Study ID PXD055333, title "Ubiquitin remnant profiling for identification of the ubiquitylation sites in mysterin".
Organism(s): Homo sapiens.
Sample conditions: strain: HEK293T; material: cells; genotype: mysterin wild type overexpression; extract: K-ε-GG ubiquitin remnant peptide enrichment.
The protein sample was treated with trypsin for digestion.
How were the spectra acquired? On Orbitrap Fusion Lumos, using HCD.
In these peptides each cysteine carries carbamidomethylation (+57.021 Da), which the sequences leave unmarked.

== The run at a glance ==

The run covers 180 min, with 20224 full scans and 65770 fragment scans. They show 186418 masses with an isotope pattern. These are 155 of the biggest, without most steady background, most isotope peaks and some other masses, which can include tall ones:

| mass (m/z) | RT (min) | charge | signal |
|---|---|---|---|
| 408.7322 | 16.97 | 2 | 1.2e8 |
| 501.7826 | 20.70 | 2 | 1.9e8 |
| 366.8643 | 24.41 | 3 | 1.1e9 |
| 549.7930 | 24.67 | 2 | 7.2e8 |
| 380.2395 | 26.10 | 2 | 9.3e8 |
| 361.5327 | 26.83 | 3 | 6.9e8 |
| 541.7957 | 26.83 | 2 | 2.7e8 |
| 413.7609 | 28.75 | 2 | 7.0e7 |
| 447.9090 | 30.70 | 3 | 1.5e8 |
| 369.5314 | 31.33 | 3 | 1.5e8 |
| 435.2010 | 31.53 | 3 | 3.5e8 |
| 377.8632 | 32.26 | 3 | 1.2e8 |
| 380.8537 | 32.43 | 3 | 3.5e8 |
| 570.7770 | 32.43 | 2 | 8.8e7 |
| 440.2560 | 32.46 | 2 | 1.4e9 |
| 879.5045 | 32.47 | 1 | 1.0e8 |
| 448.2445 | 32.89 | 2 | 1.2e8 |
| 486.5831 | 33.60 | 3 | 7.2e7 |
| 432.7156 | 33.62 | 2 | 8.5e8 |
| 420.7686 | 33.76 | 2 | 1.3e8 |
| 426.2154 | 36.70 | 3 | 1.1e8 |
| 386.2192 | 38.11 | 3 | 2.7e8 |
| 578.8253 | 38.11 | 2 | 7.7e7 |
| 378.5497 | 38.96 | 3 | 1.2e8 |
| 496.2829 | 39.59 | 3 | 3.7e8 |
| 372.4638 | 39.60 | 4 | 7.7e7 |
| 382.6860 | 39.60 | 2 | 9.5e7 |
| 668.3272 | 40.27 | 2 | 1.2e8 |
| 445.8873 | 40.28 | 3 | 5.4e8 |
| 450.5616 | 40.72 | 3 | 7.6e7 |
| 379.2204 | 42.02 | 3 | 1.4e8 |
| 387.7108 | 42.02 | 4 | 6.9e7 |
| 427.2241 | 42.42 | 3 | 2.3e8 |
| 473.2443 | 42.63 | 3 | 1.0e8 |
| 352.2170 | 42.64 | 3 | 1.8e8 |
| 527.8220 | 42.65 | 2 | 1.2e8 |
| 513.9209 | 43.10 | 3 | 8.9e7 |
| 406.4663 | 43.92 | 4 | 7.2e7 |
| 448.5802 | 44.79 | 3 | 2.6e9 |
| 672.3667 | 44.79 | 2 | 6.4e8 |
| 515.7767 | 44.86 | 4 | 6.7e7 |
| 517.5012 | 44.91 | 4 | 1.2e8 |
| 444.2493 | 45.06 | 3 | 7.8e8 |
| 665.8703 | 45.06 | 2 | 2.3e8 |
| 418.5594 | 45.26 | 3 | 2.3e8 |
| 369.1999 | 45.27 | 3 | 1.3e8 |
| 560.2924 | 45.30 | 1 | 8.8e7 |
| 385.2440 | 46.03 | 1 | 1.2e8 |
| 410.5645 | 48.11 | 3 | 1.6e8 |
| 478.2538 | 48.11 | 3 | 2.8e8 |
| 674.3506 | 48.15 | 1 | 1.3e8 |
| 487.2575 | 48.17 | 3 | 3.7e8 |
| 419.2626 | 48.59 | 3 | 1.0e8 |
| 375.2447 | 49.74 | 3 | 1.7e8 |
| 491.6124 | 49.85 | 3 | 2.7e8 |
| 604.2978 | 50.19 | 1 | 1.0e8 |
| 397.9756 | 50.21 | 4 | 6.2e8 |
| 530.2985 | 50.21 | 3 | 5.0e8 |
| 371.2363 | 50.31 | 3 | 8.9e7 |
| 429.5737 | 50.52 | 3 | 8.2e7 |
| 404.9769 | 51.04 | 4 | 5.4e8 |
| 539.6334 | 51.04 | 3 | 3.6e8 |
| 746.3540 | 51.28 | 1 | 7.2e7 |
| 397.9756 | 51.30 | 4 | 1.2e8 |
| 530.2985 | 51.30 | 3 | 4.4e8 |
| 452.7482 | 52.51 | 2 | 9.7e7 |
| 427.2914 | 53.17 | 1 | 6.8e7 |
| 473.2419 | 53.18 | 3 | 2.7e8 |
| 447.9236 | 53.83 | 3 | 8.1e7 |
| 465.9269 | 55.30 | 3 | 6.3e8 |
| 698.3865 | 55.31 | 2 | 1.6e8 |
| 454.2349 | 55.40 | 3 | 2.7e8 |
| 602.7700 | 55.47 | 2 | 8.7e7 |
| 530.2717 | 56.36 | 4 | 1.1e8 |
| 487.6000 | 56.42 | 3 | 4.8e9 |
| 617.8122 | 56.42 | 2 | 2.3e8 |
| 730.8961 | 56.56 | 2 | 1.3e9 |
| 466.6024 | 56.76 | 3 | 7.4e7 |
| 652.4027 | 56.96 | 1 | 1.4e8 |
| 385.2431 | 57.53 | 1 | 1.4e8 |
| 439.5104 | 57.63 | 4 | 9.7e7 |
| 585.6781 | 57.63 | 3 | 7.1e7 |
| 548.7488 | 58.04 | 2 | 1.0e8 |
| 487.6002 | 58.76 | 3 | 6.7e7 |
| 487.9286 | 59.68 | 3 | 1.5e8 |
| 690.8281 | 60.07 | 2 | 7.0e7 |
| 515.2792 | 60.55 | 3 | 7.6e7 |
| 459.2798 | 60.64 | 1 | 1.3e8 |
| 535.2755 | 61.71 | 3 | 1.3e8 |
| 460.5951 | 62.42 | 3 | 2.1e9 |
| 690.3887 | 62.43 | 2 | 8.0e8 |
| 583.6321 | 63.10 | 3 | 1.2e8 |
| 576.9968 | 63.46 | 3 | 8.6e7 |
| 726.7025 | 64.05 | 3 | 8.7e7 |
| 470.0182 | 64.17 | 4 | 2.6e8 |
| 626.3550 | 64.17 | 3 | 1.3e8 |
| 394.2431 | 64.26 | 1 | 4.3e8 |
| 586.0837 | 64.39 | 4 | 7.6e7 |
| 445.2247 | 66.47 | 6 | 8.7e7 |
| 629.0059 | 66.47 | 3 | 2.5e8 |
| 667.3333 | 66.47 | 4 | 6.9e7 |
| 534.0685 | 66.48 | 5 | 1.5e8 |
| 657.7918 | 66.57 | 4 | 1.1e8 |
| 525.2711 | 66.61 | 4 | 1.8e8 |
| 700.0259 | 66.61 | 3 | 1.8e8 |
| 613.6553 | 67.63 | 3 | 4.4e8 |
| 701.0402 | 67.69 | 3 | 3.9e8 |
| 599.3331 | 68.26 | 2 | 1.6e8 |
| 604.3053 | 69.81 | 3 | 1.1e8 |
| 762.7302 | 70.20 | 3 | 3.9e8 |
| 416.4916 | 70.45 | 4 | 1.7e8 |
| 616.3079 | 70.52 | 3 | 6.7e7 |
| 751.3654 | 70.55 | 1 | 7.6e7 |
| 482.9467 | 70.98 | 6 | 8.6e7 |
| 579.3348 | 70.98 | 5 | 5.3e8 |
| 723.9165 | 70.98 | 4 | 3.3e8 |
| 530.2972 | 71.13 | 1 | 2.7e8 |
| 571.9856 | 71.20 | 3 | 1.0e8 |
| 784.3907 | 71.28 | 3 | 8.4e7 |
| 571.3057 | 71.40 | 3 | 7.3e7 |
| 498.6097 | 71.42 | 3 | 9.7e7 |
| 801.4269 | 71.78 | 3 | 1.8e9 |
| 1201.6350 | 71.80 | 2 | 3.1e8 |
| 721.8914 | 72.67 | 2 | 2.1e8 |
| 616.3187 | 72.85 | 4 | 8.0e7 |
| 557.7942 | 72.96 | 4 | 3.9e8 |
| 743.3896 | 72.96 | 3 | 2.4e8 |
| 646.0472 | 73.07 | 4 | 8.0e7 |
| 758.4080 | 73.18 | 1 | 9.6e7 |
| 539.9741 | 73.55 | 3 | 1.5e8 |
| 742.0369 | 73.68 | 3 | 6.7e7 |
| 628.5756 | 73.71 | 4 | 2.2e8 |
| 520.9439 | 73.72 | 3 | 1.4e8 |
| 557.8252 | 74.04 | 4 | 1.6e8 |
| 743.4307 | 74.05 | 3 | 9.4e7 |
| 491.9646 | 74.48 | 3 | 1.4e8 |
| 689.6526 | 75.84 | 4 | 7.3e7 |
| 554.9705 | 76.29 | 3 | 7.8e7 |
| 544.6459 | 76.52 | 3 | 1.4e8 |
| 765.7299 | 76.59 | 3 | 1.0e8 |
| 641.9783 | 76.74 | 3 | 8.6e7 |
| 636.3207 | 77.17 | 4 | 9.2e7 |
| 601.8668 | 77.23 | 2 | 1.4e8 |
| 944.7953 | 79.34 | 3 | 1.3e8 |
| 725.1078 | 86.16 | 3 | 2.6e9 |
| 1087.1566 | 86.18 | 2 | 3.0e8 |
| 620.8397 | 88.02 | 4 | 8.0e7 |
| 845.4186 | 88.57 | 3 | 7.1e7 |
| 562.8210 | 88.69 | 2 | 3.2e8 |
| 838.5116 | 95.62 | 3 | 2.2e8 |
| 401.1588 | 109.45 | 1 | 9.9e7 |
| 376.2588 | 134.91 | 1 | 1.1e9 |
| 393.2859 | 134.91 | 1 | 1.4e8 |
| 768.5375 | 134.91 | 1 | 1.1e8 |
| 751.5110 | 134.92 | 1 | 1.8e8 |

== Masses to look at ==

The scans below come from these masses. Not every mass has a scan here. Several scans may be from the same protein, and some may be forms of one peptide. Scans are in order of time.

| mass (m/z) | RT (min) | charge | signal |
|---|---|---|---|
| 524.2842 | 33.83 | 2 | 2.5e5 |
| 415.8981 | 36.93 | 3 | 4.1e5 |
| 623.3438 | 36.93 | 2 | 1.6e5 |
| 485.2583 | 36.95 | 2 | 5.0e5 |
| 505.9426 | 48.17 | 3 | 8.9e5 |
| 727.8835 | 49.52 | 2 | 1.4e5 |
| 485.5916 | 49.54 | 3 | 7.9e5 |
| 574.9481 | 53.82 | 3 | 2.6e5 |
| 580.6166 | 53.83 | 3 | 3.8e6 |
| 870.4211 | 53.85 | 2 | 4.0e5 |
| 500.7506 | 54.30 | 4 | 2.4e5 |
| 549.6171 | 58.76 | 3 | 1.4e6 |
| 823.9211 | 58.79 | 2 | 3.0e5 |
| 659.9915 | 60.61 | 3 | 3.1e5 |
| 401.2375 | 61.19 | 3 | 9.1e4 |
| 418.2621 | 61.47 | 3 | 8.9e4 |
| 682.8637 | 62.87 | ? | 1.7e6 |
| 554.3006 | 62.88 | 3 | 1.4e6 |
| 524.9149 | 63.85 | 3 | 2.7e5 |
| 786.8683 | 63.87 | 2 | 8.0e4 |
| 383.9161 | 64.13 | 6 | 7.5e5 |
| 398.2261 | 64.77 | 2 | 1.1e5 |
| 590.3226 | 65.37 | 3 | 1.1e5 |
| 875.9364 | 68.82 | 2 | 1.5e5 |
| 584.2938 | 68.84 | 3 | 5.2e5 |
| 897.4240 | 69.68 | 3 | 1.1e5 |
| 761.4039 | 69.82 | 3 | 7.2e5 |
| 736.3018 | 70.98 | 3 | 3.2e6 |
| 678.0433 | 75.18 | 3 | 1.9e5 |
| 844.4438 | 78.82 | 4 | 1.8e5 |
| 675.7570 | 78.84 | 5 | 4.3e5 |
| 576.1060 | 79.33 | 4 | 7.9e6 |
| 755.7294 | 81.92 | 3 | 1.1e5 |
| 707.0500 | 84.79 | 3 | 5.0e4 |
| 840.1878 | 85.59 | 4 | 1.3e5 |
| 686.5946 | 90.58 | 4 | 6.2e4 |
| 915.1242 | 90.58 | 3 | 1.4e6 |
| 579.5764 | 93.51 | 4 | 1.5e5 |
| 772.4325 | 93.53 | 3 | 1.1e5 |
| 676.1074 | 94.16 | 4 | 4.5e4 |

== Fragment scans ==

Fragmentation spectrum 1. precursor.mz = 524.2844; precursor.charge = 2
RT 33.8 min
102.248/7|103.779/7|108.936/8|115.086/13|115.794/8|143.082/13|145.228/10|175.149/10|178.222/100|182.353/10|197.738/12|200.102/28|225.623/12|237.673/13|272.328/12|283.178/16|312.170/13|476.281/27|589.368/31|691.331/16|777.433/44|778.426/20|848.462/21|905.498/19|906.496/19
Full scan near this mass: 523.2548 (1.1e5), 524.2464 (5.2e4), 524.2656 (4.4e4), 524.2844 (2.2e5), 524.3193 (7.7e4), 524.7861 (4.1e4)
Labelled peaks: 115.086 a2, 143.082 b2, 200.102 b3, 476.281 y3, 589.368 y4, 777.433 y6, 848.462 y7, 905.498 y8, 906.496 y8 isotope
Proposed sequence: AAGAGMISK[+114.0429]K
Certainty: 70%
Not ruled out: AAGAGMISKK[+114.0429] (25%)

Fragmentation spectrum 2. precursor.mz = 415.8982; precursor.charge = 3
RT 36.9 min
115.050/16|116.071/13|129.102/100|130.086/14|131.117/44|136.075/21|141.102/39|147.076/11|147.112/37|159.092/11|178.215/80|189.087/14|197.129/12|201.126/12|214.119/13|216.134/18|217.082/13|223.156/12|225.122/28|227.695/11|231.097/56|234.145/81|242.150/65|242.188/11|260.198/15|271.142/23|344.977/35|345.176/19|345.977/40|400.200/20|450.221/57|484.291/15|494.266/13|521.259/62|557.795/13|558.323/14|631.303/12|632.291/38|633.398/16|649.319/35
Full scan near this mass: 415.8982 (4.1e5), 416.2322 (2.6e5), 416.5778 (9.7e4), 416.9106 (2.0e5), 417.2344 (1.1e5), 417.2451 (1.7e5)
Labelled peaks: 129.102 y1-H2O, 130.086 y1-NH3, 147.112 y1, 189.087 int. SE-CO, 216.134 y2-H2O, 217.082 int. SE, 225.122 b2-NH3, 234.145 y2, 242.150 b2, 345.176 y3-H2O, 450.221 y4, 484.291 int. QLK[+114.0429], 494.266 y8-NH3++, 521.259 y5, 557.795 y9-H2O++, 631.303 y6-H2O, 632.291 y6-NH3, 649.319 y6
Proposed sequence: LQLK[+114.0429]QASESK
Certainty: 99%

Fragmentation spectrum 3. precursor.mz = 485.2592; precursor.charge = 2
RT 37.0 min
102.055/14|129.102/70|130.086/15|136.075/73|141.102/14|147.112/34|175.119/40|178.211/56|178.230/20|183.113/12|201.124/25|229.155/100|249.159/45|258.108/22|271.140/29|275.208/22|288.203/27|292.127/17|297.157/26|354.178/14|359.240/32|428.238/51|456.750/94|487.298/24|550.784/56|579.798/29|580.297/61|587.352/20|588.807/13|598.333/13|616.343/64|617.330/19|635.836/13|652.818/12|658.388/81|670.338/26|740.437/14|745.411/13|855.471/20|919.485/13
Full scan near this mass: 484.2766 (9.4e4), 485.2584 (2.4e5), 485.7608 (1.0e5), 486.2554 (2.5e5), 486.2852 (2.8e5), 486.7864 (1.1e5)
Labelled peaks: 102.055 Imm-E, 175.119 y1, 288.203 y2, 354.178 b2, 359.240 y3, 487.298 y4, 598.333 y5-H2O, 616.343 y5
Proposed sequence: [-17.0265]-QK[+114.0429]EQALR
Certainty: 90%

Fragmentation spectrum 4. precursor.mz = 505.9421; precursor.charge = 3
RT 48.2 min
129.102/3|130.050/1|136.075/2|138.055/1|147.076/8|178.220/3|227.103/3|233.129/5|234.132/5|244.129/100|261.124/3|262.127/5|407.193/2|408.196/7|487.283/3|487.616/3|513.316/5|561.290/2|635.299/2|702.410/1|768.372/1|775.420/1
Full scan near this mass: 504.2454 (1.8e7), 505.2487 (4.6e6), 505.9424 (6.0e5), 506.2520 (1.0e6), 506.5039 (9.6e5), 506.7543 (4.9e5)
Labelled peaks: 129.102 y1-H2O, 561.290 y5, 775.420 y7
Proposed sequence: RK[+114.0429]DINTIEDAVK
Certainty: 55%

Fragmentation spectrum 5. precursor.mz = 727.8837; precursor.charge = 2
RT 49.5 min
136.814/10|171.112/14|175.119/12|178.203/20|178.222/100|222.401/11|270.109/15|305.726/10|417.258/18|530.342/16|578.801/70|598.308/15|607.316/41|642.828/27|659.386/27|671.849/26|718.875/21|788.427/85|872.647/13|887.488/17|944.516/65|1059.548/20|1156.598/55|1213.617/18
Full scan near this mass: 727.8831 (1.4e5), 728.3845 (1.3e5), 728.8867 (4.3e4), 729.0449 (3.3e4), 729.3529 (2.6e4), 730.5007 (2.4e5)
Labelled peaks: 171.112 b2, 175.119 y1, 270.109 int. GPD, 417.258 y2, 530.342 y3, 578.801 y9++, 598.308 y10-H2O++, 607.316 y10++, 642.828 y11++, 659.386 y4, 718.875 prec-H2O++, 788.427 y5, 887.488 y6, 944.516 y7, 1059.548 y8, 1156.598 y9, 1213.617 y10
Proposed sequence: LGAGPDGVEEIK[+114.0429]R
Certainty: 99%

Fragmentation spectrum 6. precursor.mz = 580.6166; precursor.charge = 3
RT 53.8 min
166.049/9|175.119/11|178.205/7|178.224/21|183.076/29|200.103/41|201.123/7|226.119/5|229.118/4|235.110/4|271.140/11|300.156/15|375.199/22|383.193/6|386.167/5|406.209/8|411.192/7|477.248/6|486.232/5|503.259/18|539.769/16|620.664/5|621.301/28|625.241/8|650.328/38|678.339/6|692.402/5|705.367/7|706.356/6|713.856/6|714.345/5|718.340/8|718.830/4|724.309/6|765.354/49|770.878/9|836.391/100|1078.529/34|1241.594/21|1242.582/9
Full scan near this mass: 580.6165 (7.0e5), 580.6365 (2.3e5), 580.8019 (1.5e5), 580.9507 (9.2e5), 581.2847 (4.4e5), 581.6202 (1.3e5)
Labelled peaks: 175.119 y1, 183.076 b2-NH3, 200.103 b2, 201.123 int. DI-CO, 229.118 int. DI, 271.140 b3, 300.156 int. ADI, 375.199 y3, 386.167 b4, 406.209 int. YK[+114.0429], 477.248 int. YK[+114.0429]A, 486.232 y4-NH3, 503.259 y4, 539.769 y8++, 621.301 y9++, 650.328 y5, 765.354 y6, 770.878 y12++, 836.391 y7, 1078.529 y8, 1241.594 y9
Proposed sequence: AQADIYK[+114.0429]ADFQAER
Certainty: 99%

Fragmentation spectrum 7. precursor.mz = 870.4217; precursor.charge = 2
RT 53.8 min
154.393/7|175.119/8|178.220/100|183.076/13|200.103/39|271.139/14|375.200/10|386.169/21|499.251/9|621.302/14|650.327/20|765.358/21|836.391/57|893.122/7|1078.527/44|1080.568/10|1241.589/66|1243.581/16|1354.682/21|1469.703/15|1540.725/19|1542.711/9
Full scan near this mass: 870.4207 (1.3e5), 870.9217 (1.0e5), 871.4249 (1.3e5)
The same neutral mass as scan 6, at another charge and at about the same time. Recurring here: scan 6's y1, y3, y5, y6, y7, y8, y9 and y9++.
Labelled peaks: 175.119 y1, 183.076 b2-NH3, 200.103 b2, 271.139 b3, 375.200 y3, 386.169 b4, 499.251 b5, 621.302 y9++, 650.327 y5, 765.358 y6, 836.391 y7, 1078.527 y8, 1241.589 y9, 1354.682 y10, 1469.703 y11, 1540.725 y12
Proposed sequence: AQADIYK[+114.0429]ADFQAER
Certainty: 99%

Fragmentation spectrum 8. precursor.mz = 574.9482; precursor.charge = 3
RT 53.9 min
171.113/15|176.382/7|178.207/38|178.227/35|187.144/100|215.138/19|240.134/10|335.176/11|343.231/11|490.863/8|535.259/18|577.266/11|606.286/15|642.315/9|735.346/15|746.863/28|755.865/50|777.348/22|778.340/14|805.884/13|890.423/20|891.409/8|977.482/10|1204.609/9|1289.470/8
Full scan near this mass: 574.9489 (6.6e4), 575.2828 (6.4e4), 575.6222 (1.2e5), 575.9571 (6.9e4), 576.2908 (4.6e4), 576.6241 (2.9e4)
Labelled peaks: 171.113 b2, 343.231 y3, 777.348 y6, 890.423 y7
Proposed sequence: LGGEYAK[+114.0429]LCCNPVK
Certainty: 90%

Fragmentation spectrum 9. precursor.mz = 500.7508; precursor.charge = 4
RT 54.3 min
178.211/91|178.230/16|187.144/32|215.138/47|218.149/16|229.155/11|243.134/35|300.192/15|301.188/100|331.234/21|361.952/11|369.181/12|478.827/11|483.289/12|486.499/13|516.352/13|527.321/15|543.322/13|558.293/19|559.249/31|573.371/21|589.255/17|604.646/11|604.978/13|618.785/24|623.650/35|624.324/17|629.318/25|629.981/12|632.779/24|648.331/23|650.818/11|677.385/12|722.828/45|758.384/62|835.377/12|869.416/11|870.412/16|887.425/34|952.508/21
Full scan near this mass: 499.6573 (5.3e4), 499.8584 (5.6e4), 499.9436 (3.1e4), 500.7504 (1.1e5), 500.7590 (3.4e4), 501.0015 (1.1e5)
Labelled peaks: 218.149 y2, 331.234 y3, 559.249 b8++, 573.371 y4, 589.255 b4, 623.650 y13+++, 632.779 b9++, 835.377 b11++
Proposed sequence: MWRDDREQFYK[+114.0429]IAK
Certainty: 99%

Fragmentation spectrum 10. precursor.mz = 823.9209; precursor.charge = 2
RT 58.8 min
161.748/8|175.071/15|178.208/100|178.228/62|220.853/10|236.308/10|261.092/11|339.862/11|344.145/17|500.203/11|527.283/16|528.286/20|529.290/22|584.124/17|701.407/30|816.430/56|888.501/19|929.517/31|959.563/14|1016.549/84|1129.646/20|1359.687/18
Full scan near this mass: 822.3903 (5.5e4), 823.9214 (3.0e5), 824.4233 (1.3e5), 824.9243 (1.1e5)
Labelled peaks: 175.071 b2, 344.145 int. LDD, 500.203 b5-H2O, 701.407 y5, 816.430 y6, 929.517 y7, 1016.549 y8, 1129.646 y9, 1359.687 y11
Proposed sequence: SSLDDLSIDGQVK[+114.0429]R
Certainty: 99%

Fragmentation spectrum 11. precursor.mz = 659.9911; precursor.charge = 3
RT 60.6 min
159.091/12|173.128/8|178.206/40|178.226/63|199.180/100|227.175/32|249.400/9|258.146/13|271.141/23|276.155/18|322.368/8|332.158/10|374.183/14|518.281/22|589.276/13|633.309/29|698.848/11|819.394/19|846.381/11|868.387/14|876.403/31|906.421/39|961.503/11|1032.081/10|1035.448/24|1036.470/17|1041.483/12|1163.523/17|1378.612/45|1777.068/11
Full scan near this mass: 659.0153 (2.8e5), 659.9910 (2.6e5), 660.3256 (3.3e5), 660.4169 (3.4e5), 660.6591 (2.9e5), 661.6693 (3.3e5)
Labelled peaks: 159.091 Imm-W, 199.180 a2, 227.175 b2, 258.146 y2-H2O, 276.155 y2, 374.183 int. MK[+114.0429], 518.281 y4, 589.276 int. MK[+114.0429]SQ, 633.309 y5, 819.394 y6, 876.403 y13++, 906.421 y7, 1163.523 y9, 1378.612 y11
Proposed sequence: LIMK[+114.0429]SQQESWDLEEK
Certainty: 99%

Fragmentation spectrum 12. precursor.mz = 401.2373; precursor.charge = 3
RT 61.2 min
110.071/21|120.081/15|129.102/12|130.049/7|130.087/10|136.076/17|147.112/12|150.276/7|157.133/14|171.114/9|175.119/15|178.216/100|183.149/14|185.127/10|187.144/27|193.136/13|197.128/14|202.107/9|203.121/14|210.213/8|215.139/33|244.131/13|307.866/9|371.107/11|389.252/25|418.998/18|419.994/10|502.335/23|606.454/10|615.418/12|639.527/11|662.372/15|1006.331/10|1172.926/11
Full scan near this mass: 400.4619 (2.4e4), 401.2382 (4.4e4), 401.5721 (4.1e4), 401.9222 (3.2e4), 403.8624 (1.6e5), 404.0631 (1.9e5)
Labelled peaks: 129.102 y1-H2O, 130.087 y1-NH3, 147.112 y1, 215.139 a2, 389.252 y2, 502.335 y3, 662.372 y4
Proposed sequence: ELLALCLK[+114.0429]K
Certainty: 85%

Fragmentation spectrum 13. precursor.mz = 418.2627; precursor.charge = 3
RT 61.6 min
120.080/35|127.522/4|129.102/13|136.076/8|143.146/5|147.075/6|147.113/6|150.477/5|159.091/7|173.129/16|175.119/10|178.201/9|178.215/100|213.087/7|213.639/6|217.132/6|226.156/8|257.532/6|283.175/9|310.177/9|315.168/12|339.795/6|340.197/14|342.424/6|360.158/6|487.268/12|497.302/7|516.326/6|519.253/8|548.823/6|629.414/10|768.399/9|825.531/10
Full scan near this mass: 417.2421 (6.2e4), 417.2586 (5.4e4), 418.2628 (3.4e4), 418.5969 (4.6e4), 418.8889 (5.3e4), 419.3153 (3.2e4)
Labelled peaks: 173.129 a2, 175.119 y1, 315.168 b3, 516.326 y3, 629.414 y4, 825.531 y6
Proposed sequence: TVNIPVLK[+114.0429]VR
Certainty: 99%

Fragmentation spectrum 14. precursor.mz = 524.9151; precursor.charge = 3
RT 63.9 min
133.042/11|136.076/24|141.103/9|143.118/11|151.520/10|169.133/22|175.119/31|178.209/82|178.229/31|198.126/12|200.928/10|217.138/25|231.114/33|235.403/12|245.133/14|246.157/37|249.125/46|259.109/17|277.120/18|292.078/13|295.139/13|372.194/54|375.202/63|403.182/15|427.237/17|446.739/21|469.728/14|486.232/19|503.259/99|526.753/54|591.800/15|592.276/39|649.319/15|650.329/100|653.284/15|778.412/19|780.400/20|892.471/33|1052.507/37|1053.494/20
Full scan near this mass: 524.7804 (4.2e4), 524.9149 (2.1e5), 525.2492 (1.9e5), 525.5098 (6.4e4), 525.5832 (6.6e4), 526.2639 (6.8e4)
Labelled peaks: 133.042 Imm-C(cam), 175.119 y1, 217.138 int. LM-CO, 245.133 int. LM, 246.157 y2, 249.125 a2, 259.109 b2-H2O, 277.120 b2, 292.078 int. MC, 372.194 b3-H2O, 375.202 y3, 446.739 y6++, 486.232 y4-NH3, 503.259 y4, 526.753 y7++, 592.276 y8++, 650.329 y5, 892.471 y6, 1052.507 y7
Proposed sequence: EFLMCK[+114.0429]FQEAR
Certainty: 99%

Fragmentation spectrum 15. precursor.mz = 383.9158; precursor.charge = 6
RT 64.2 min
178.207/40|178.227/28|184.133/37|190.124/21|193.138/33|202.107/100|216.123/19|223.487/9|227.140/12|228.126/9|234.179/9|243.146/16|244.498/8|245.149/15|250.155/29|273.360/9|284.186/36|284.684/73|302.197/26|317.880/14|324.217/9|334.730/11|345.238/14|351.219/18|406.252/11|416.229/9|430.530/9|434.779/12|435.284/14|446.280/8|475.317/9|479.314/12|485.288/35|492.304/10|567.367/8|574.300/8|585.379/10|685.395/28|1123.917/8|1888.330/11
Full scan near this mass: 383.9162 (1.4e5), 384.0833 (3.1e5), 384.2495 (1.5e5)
Labelled peaks: -
Proposed sequence: no confident match

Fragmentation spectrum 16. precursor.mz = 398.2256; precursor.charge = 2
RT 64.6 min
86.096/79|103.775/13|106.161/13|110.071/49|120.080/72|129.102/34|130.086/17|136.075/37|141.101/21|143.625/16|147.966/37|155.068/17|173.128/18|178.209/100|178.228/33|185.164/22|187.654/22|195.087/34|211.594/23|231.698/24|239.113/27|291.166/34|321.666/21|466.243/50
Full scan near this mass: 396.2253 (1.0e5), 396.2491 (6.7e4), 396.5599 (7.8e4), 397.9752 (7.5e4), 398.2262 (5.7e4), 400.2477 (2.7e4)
Labelled peaks: -
Proposed sequence: not identified

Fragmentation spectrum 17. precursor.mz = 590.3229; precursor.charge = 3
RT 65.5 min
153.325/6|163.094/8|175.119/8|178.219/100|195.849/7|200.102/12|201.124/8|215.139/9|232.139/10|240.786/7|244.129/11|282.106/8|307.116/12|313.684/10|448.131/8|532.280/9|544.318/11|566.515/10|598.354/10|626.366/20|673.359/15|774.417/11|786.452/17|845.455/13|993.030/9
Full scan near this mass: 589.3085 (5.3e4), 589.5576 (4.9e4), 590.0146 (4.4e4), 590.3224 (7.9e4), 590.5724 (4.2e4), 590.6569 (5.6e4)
Labelled peaks: 175.119 y1, 544.318 y4, 598.354 b4, 673.359 y5, 786.452 y6
Proposed sequence: K[+114.0429]ELLQEQLEQLQR
Certainty: 90%

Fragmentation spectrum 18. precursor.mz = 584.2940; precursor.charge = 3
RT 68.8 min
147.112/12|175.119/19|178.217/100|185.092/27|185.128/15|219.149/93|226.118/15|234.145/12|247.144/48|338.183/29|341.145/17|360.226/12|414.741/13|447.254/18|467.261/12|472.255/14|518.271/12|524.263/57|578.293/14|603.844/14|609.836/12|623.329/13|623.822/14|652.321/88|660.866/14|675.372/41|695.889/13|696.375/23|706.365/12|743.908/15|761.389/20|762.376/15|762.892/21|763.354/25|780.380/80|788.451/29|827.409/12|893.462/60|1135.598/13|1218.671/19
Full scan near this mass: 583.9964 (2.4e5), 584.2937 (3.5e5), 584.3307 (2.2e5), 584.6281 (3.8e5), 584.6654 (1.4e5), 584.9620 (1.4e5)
Labelled peaks: 175.119 y1, 185.092 a2, 226.118 int. PQ, 338.183 y2, 341.145 b3, 518.271 int. FQK[+114.0429], 524.263 y3, 578.293 prec-H2O+++, 623.822 y8-NH3++, 652.321 y4, 761.389 y10-NH3++, 763.354 y5-NH3, 780.380 y5, 893.462 y6, 1135.598 y7
Proposed sequence: DPQFQK[+114.0429]LQQWYR
Certainty: 99%

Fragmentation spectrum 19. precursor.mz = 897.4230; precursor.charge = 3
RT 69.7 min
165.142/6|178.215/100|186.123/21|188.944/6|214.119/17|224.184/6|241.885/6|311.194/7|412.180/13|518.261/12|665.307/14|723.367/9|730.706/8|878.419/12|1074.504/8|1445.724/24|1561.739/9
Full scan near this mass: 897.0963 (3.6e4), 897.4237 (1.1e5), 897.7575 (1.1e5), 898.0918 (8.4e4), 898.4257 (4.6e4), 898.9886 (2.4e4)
Labelled peaks: 186.123 a2, 214.119 b2, 412.180 b4-H2O, 665.307 y7, 723.367 y13++, 878.419 y9, 1074.504 y19++, 1445.724 y13
Proposed sequence: NVESIAEQMENPDLK[+114.0429]NVGSSTGEK
Certainty: 60%

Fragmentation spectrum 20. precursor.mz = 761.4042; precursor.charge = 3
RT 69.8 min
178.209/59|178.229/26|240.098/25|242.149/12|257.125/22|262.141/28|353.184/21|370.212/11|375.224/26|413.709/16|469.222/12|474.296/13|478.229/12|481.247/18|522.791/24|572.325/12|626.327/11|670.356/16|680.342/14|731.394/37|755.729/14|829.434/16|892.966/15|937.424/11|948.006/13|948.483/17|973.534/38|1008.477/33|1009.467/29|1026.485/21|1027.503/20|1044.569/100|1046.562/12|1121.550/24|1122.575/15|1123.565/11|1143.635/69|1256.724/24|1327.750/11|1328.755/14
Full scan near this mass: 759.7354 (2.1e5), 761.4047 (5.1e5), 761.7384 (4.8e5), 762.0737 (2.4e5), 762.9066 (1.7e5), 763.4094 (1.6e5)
Labelled peaks: 240.098 b2-NH3, 242.149 int. QL, 257.125 b2, 262.141 y2, 353.184 b3-NH3, 370.212 b3, 375.224 y3, 474.296 y4, 481.247 b4-NH3, 522.791 y8++, 572.325 y9++, 626.327 b5, 680.342 b6-NH3, 731.394 y6, 755.729 prec-NH3+++, 892.966 y15++, 948.006 y16-H2O++, 948.483 y16-NH3++, 973.534 y7, 1008.477 b9-H2O, 1009.467 b9-NH3, 1026.485 b9, 1044.569 y8, 1121.550 b10-H2O, 1143.635 y9, 1256.724 y10, 1327.750 y11, 1328.755 y11 isotope
Proposed sequence: QQLQQAEEALVAK[+114.0429]QEVIDK
Certainty: 99%

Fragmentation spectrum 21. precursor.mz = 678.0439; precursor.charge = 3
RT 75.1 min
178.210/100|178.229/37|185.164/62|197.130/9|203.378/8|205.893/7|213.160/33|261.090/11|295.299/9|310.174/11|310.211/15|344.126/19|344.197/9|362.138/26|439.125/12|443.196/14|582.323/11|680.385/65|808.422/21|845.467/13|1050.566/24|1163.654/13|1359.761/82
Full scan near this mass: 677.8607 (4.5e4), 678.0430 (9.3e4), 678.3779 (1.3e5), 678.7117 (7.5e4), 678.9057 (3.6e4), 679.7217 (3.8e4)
Labelled peaks: 185.164 a2, 197.130 int. VP, 213.160 b2, 261.090 int. ME, 310.174 y2, 310.211 int. PVL, 344.126 int. MET-H2O, 344.197 b3, 362.138 int. MET, 582.323 y9++, 680.385 y11++, 808.422 y7, 1050.566 y8, 1163.654 y9, 1359.761 y11
Proposed sequence: IVMETVPVLK[+114.0429]AQADIYK
Certainty: 90%

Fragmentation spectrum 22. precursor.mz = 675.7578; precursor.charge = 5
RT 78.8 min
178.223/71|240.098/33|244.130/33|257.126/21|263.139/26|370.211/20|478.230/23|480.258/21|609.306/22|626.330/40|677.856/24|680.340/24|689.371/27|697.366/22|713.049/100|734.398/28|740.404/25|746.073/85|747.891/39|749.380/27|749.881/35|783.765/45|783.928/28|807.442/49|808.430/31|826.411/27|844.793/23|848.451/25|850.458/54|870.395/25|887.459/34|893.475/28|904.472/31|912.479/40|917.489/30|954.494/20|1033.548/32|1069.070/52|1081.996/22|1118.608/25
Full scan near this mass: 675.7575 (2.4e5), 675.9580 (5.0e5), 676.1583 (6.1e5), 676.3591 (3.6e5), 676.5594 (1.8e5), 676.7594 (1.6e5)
Relative to scan 20, this peptide measures about 1092.56 Da heavier. Shared peaks include that scan's b2, b3 and b5. Moved by the same mass, divided by the ion's charge: scan 20's y8++ to 1069.070 (y17++ here), y9++ to 1118.608 (y18++ here).
Labelled peaks: 240.098 b2-NH3, 244.130 int. DK, 257.126 b2, 370.211 b3, 480.258 b4-H2O, 609.306 b5-NH3, 626.330 b5, 677.856 y11++, 680.340 b6-NH3, 689.371 y16+++, 697.366 b6, 713.049 y17+++, 734.398 y12++, 746.073 y18+++, 783.765 y19+++, 783.928 y13++, 807.442 y20+++, 826.411 b7, 848.451 y14++, 850.458 y21+++, 870.395 y7, 893.475 y22+++, 912.479 y15++, 954.494 b16++, 1033.548 y16++, 1069.070 y17++, 1118.608 y18++
Proposed sequence: QQLQQAEEALVAK[+114.0429]QEVIDKLKEEAEQHK
Certainty: 99%

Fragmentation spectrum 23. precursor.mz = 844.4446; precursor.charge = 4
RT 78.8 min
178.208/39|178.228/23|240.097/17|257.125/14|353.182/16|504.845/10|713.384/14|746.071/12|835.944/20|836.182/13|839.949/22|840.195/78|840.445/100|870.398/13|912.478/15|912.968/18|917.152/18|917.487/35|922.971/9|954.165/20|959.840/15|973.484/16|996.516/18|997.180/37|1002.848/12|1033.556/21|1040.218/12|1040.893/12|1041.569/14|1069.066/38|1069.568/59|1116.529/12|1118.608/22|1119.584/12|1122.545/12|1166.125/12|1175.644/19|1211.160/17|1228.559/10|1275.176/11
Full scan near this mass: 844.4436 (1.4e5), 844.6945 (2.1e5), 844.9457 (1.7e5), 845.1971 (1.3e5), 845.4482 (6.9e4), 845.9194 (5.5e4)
The same neutral mass as scan 22, at another charge and at about the same time. Recurring here: scan 22's b2, y7, y15++, y16++, y17++, y18++ and y18+++.
Labelled peaks: 240.097 b2-NH3, 257.125 b2, 353.182 b3-NH3, 746.071 y18+++, 839.949 prec-H2O++++, 840.195 prec-NH3++++, 840.445 b14++, 870.398 y7, 912.478 y15++, 917.152 y23+++, 917.487 y23+++ isotope, 959.840 y24+++, 1033.556 y16++, 1040.218 y26+++, 1069.066 y17++, 1069.568 y17++ isotope, 1118.608 y18++, 1122.545 b10-NH3, 1166.125 y19-H2O++, 1275.176 y21++
Proposed sequence: QQLQQAEEALVAK[+114.0429]QEVIDKLKEEAEQHK
Certainty: 80%

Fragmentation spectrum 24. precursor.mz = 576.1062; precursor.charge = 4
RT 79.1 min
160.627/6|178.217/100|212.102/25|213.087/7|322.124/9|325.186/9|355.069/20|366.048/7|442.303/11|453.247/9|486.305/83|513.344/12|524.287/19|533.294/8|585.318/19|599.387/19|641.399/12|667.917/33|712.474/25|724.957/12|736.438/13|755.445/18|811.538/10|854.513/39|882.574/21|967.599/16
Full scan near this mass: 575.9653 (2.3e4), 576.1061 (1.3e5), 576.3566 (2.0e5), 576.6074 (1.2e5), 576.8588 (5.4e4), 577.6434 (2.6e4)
Labelled peaks: -
Proposed sequence: none found

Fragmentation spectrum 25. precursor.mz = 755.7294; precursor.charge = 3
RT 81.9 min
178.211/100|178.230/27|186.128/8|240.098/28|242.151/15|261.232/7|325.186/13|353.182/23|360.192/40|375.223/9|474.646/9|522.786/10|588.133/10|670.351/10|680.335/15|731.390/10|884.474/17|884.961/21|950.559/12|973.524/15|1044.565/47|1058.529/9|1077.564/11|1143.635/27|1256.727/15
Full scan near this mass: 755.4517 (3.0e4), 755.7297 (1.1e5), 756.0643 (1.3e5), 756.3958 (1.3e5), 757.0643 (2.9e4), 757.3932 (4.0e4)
Relative to scan 20, this peptide measures about 17.02 Da lighter. Shared peaks include that scan's y3, y6, y7, y8, y8++, y9 and y10. Moved by the same mass: scan 20's b2 to 240.098, b3 to 353.182.
Labelled peaks: 240.098 b2, 242.151 int. QL, 325.186 a3, 353.182 b3, 375.223 y3, 522.786 y8++, 680.335 b6, 731.390 y6, 884.474 y15-NH3++, 973.524 y7, 1044.565 y8, 1077.564 y18++, 1143.635 y9, 1256.727 y10
Proposed sequence: [-17.0265]-QQLQQAEEALVAK[+114.0429]QEVIDK
Certainty: 99%

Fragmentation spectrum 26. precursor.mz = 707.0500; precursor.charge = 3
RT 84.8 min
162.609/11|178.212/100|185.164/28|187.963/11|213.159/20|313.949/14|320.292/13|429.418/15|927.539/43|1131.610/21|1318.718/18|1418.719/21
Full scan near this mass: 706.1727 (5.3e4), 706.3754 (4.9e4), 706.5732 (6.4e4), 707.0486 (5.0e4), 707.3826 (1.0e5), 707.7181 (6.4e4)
Labelled peaks: 185.164 a2, 213.159 b2, 927.539 y7, 1131.610 y9
Proposed sequence: IVEPYVTWGFPNLK[+114.0429]SVR
Certainty: 60%

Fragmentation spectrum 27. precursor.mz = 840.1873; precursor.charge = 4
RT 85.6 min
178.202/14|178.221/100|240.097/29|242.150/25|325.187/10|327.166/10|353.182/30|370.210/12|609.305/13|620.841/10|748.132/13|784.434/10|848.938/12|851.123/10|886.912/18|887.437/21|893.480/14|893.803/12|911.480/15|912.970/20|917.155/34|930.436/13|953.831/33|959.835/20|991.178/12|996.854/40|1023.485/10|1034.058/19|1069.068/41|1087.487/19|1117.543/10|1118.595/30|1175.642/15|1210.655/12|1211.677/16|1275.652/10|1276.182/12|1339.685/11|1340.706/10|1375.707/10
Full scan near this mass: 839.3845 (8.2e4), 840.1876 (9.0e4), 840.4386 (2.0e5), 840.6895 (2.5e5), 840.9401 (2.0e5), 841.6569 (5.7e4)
Labelled peaks: 240.097 b2, 325.187 a3, 353.182 b3, 370.210 int. QLQ, 609.305 b5, 887.437 b15-H2O++, 893.480 y22+++, 917.155 y23+++, 959.835 y24+++, 1069.068 y17++, 1118.595 y18++, 1210.655 y20++, 1339.685 y22++
Proposed sequence: [-17.0265]-QQLQQAEEALVAK[+114.0429]QEVIDKLKEEAEQHK
Certainty: 35%
Not ruled out: [-17.0265]-QQLQQAEEALVAKQEVIDKLK[+114.0429]EEAEQHK (30%); [-17.0265]-QQLQQAEEALVAKQEVIDK[+114.0429]LKEEAEQHK (15%); [-17.0265]-QQLQQAEEALVAKQEVIDKLKEEAEQHK[+114.0429] (5%)

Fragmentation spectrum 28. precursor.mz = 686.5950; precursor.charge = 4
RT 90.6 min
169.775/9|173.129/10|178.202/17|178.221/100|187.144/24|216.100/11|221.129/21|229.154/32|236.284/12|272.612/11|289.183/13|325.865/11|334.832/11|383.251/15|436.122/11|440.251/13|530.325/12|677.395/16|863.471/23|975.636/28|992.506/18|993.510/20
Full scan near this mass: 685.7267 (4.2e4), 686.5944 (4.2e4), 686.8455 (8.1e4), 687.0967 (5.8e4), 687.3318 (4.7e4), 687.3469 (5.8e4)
Labelled peaks: 221.129 a2, 289.183 y3, 530.325 y5, 677.395 y6, 863.471 y7, 992.506 y8, 993.510 y8 isotope
Proposed sequence: TFTTQETITNAETAK[+114.0429]EWFLQAAK
Certainty: 60%

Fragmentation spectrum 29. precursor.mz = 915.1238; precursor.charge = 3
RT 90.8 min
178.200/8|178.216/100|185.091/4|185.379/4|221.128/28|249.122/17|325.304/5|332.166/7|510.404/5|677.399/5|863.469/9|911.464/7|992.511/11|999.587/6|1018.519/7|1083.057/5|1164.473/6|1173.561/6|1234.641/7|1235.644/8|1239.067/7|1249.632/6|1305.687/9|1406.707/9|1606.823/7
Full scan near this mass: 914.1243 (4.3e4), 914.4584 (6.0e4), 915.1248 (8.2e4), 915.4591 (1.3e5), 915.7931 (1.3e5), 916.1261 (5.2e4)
Labelled peaks: 221.128 a2, 249.122 b2, 332.166 b3-H2O, 677.399 y6, 863.469 y7, 911.464 y15++, 992.511 y8, 1018.519 y17++, 1083.057 y18++, 1234.641 y9, 1235.644 y9 isotope, 1305.687 y10, 1606.823 y13
Proposed sequence: TFTTQETITNAETAK[+114.0429]EWFLQAAK
Certainty: 90%

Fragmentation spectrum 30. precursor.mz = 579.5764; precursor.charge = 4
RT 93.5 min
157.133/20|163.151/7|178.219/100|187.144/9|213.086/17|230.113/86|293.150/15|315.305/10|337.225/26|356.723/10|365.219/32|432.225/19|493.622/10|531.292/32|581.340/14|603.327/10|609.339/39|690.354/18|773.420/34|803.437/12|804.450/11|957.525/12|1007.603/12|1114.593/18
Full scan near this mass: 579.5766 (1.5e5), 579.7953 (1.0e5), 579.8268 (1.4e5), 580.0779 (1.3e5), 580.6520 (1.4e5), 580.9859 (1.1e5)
Labelled peaks: 157.133 a2, 432.225 y3, 531.292 y4, 690.354 b7, 773.420 y5, 803.437 b8, 804.450 y13-H2O++, 957.525 b10-H2O, 1114.593 y8
Proposed sequence: AIGPHDVLATLLNNLK[+114.0429]VQER
Certainty: 90%

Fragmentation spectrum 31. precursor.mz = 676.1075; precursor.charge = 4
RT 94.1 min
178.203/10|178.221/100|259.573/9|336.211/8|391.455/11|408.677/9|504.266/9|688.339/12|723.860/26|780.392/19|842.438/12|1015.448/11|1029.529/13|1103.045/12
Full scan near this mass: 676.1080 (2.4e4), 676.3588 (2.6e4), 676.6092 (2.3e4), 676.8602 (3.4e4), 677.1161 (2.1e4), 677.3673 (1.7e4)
Labelled peaks: 688.339 y12++, 723.860 y13++, 780.392 y14++, 1029.529 b10, 1103.045 y20++
Proposed sequence: IAALQAFADQLIAAGHYAK[+114.0429]GDISSR
Certainty: 60%

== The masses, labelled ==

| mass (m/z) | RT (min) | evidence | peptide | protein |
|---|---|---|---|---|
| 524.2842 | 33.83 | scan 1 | AAGAGMISK[+114.0429]K (site uncertain) | NMD3 |
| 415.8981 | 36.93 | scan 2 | LQLK[+114.0429]QASESK | CENPH |
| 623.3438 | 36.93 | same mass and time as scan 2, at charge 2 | LQLK[+114.0429]QASESK | CENPH |
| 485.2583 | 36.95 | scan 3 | [-17.0265]-QK[+114.0429]EQALR | IKBKG |
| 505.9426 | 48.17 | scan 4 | RK[+114.0429]DINTIEDAVK (uncertain) | SIRT1, if the peptide is right |
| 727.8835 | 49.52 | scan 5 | LGAGPDGVEEIK[+114.0429]R | RPS6KA3 |
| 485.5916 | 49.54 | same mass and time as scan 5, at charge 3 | LGAGPDGVEEIK[+114.0429]R | RPS6KA3 |
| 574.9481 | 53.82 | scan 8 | LGGEYAK[+114.0429]LCCNPVK | SIRT1 |
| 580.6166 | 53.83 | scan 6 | AQADIYK[+114.0429]ADFQAER | IKBKG |
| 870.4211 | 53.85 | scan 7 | AQADIYK[+114.0429]ADFQAER | IKBKG |
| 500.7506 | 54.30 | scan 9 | MWRDDREQFYK[+114.0429]IAK | UBE2G2 |
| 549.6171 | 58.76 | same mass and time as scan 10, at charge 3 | SSLDDLSIDGQVK[+114.0429]R | ABHD6 |
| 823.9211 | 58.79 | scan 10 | SSLDDLSIDGQVK[+114.0429]R | ABHD6 |
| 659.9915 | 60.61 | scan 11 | LIMK[+114.0429]SQQESWDLEEK | CENPH |
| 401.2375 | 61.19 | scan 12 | ELLALCLK[+114.0429]K | NMD3 |
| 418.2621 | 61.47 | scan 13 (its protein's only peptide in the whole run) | TVNIPVLK[+114.0429]VR | TRMT5 (rests on one peptide) |
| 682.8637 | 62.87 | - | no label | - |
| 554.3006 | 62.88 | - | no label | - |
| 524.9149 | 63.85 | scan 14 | EFLMCK[+114.0429]FQEAR | IKBKG |
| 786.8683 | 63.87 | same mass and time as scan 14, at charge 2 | EFLMCK[+114.0429]FQEAR | IKBKG |
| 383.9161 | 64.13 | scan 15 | no label | - |
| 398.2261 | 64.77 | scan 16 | no label | - |
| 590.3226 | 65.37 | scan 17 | K[+114.0429]ELLQEQLEQLQR | IKBKG |
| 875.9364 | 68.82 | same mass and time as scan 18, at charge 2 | DPQFQK[+114.0429]LQQWYR | GPI |
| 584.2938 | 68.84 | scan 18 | DPQFQK[+114.0429]LQQWYR | GPI |
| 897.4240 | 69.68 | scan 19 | NVESIAEQMENPDLK[+114.0429]NVGSSTGEK (uncertain) | SIRT1, if the peptide is right |
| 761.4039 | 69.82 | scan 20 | QQLQQAEEALVAK[+114.0429]QEVIDK | IKBKG |
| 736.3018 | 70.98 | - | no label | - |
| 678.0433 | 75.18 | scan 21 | IVMETVPVLK[+114.0429]AQADIYK | IKBKG |
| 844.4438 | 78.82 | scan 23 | QQLQQAEEALVAK[+114.0429]QEVIDKLKEEAEQHK (uncertain) | IKBKG, if the peptide is right |
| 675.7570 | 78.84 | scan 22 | QQLQQAEEALVAK[+114.0429]QEVIDKLKEEAEQHK | IKBKG |
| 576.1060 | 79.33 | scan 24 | no label | - |
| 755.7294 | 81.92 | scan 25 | [-17.0265]-QQLQQAEEALVAK[+114.0429]QEVIDK | IKBKG |
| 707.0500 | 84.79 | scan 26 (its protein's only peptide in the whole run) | IVEPYVTWGFPNLK[+114.0429]SVR (uncertain) | RPL7L1, if the peptide is right (rests on one peptide) |
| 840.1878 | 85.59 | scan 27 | [-17.0265]-QQLQQAEEALVAK[+114.0429]QEVIDKLKEEAEQHK (site uncertain) | IKBKG |
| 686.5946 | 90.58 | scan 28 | TFTTQETITNAETAK[+114.0429]EWFLQAAK (uncertain) | GPI, if the peptide is right |
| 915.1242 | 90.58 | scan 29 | TFTTQETITNAETAK[+114.0429]EWFLQAAK | GPI |
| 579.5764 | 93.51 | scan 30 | AIGPHDVLATLLNNLK[+114.0429]VQER | SF3B1 |
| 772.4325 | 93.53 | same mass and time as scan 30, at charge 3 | AIGPHDVLATLLNNLK[+114.0429]VQER | SF3B1 |
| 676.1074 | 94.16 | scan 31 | IAALQAFADQLIAAGHYAK[+114.0429]GDISSR (uncertain) | SPTAN1, if the peptide is right |

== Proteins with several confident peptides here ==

- Scans 1 and 12: 2 peptides of 60S ribosomal export protein NMD3 (NMD3, Q96D46). These scans cover residues 77-85 and 330-339 of its 503 residues.
- Scans 2 and 11: 2 peptides of Centromere protein H (CENPH, Q9H3R5). These scans cover residues 139-153 and 162-171 of its 247 residues.
- Scans 3, 6, 7, 14, 17, 20, 21, 22, 25 and 27: 7 peptides of NF-kappa-B essential modulator (IKBKG, Q9Y6K9). These scans cover residues 91-101, 117-123, 265-316 and 326-338 of its 419 residues. Scan 23 may belong here too.
- Scans 18 and 29: 2 peptides of Glucose-6-phosphate isomerase (GPI, P06744). These scans cover residues 7-18 and 212-234 of its 558 residues. Scan 28 may belong here too.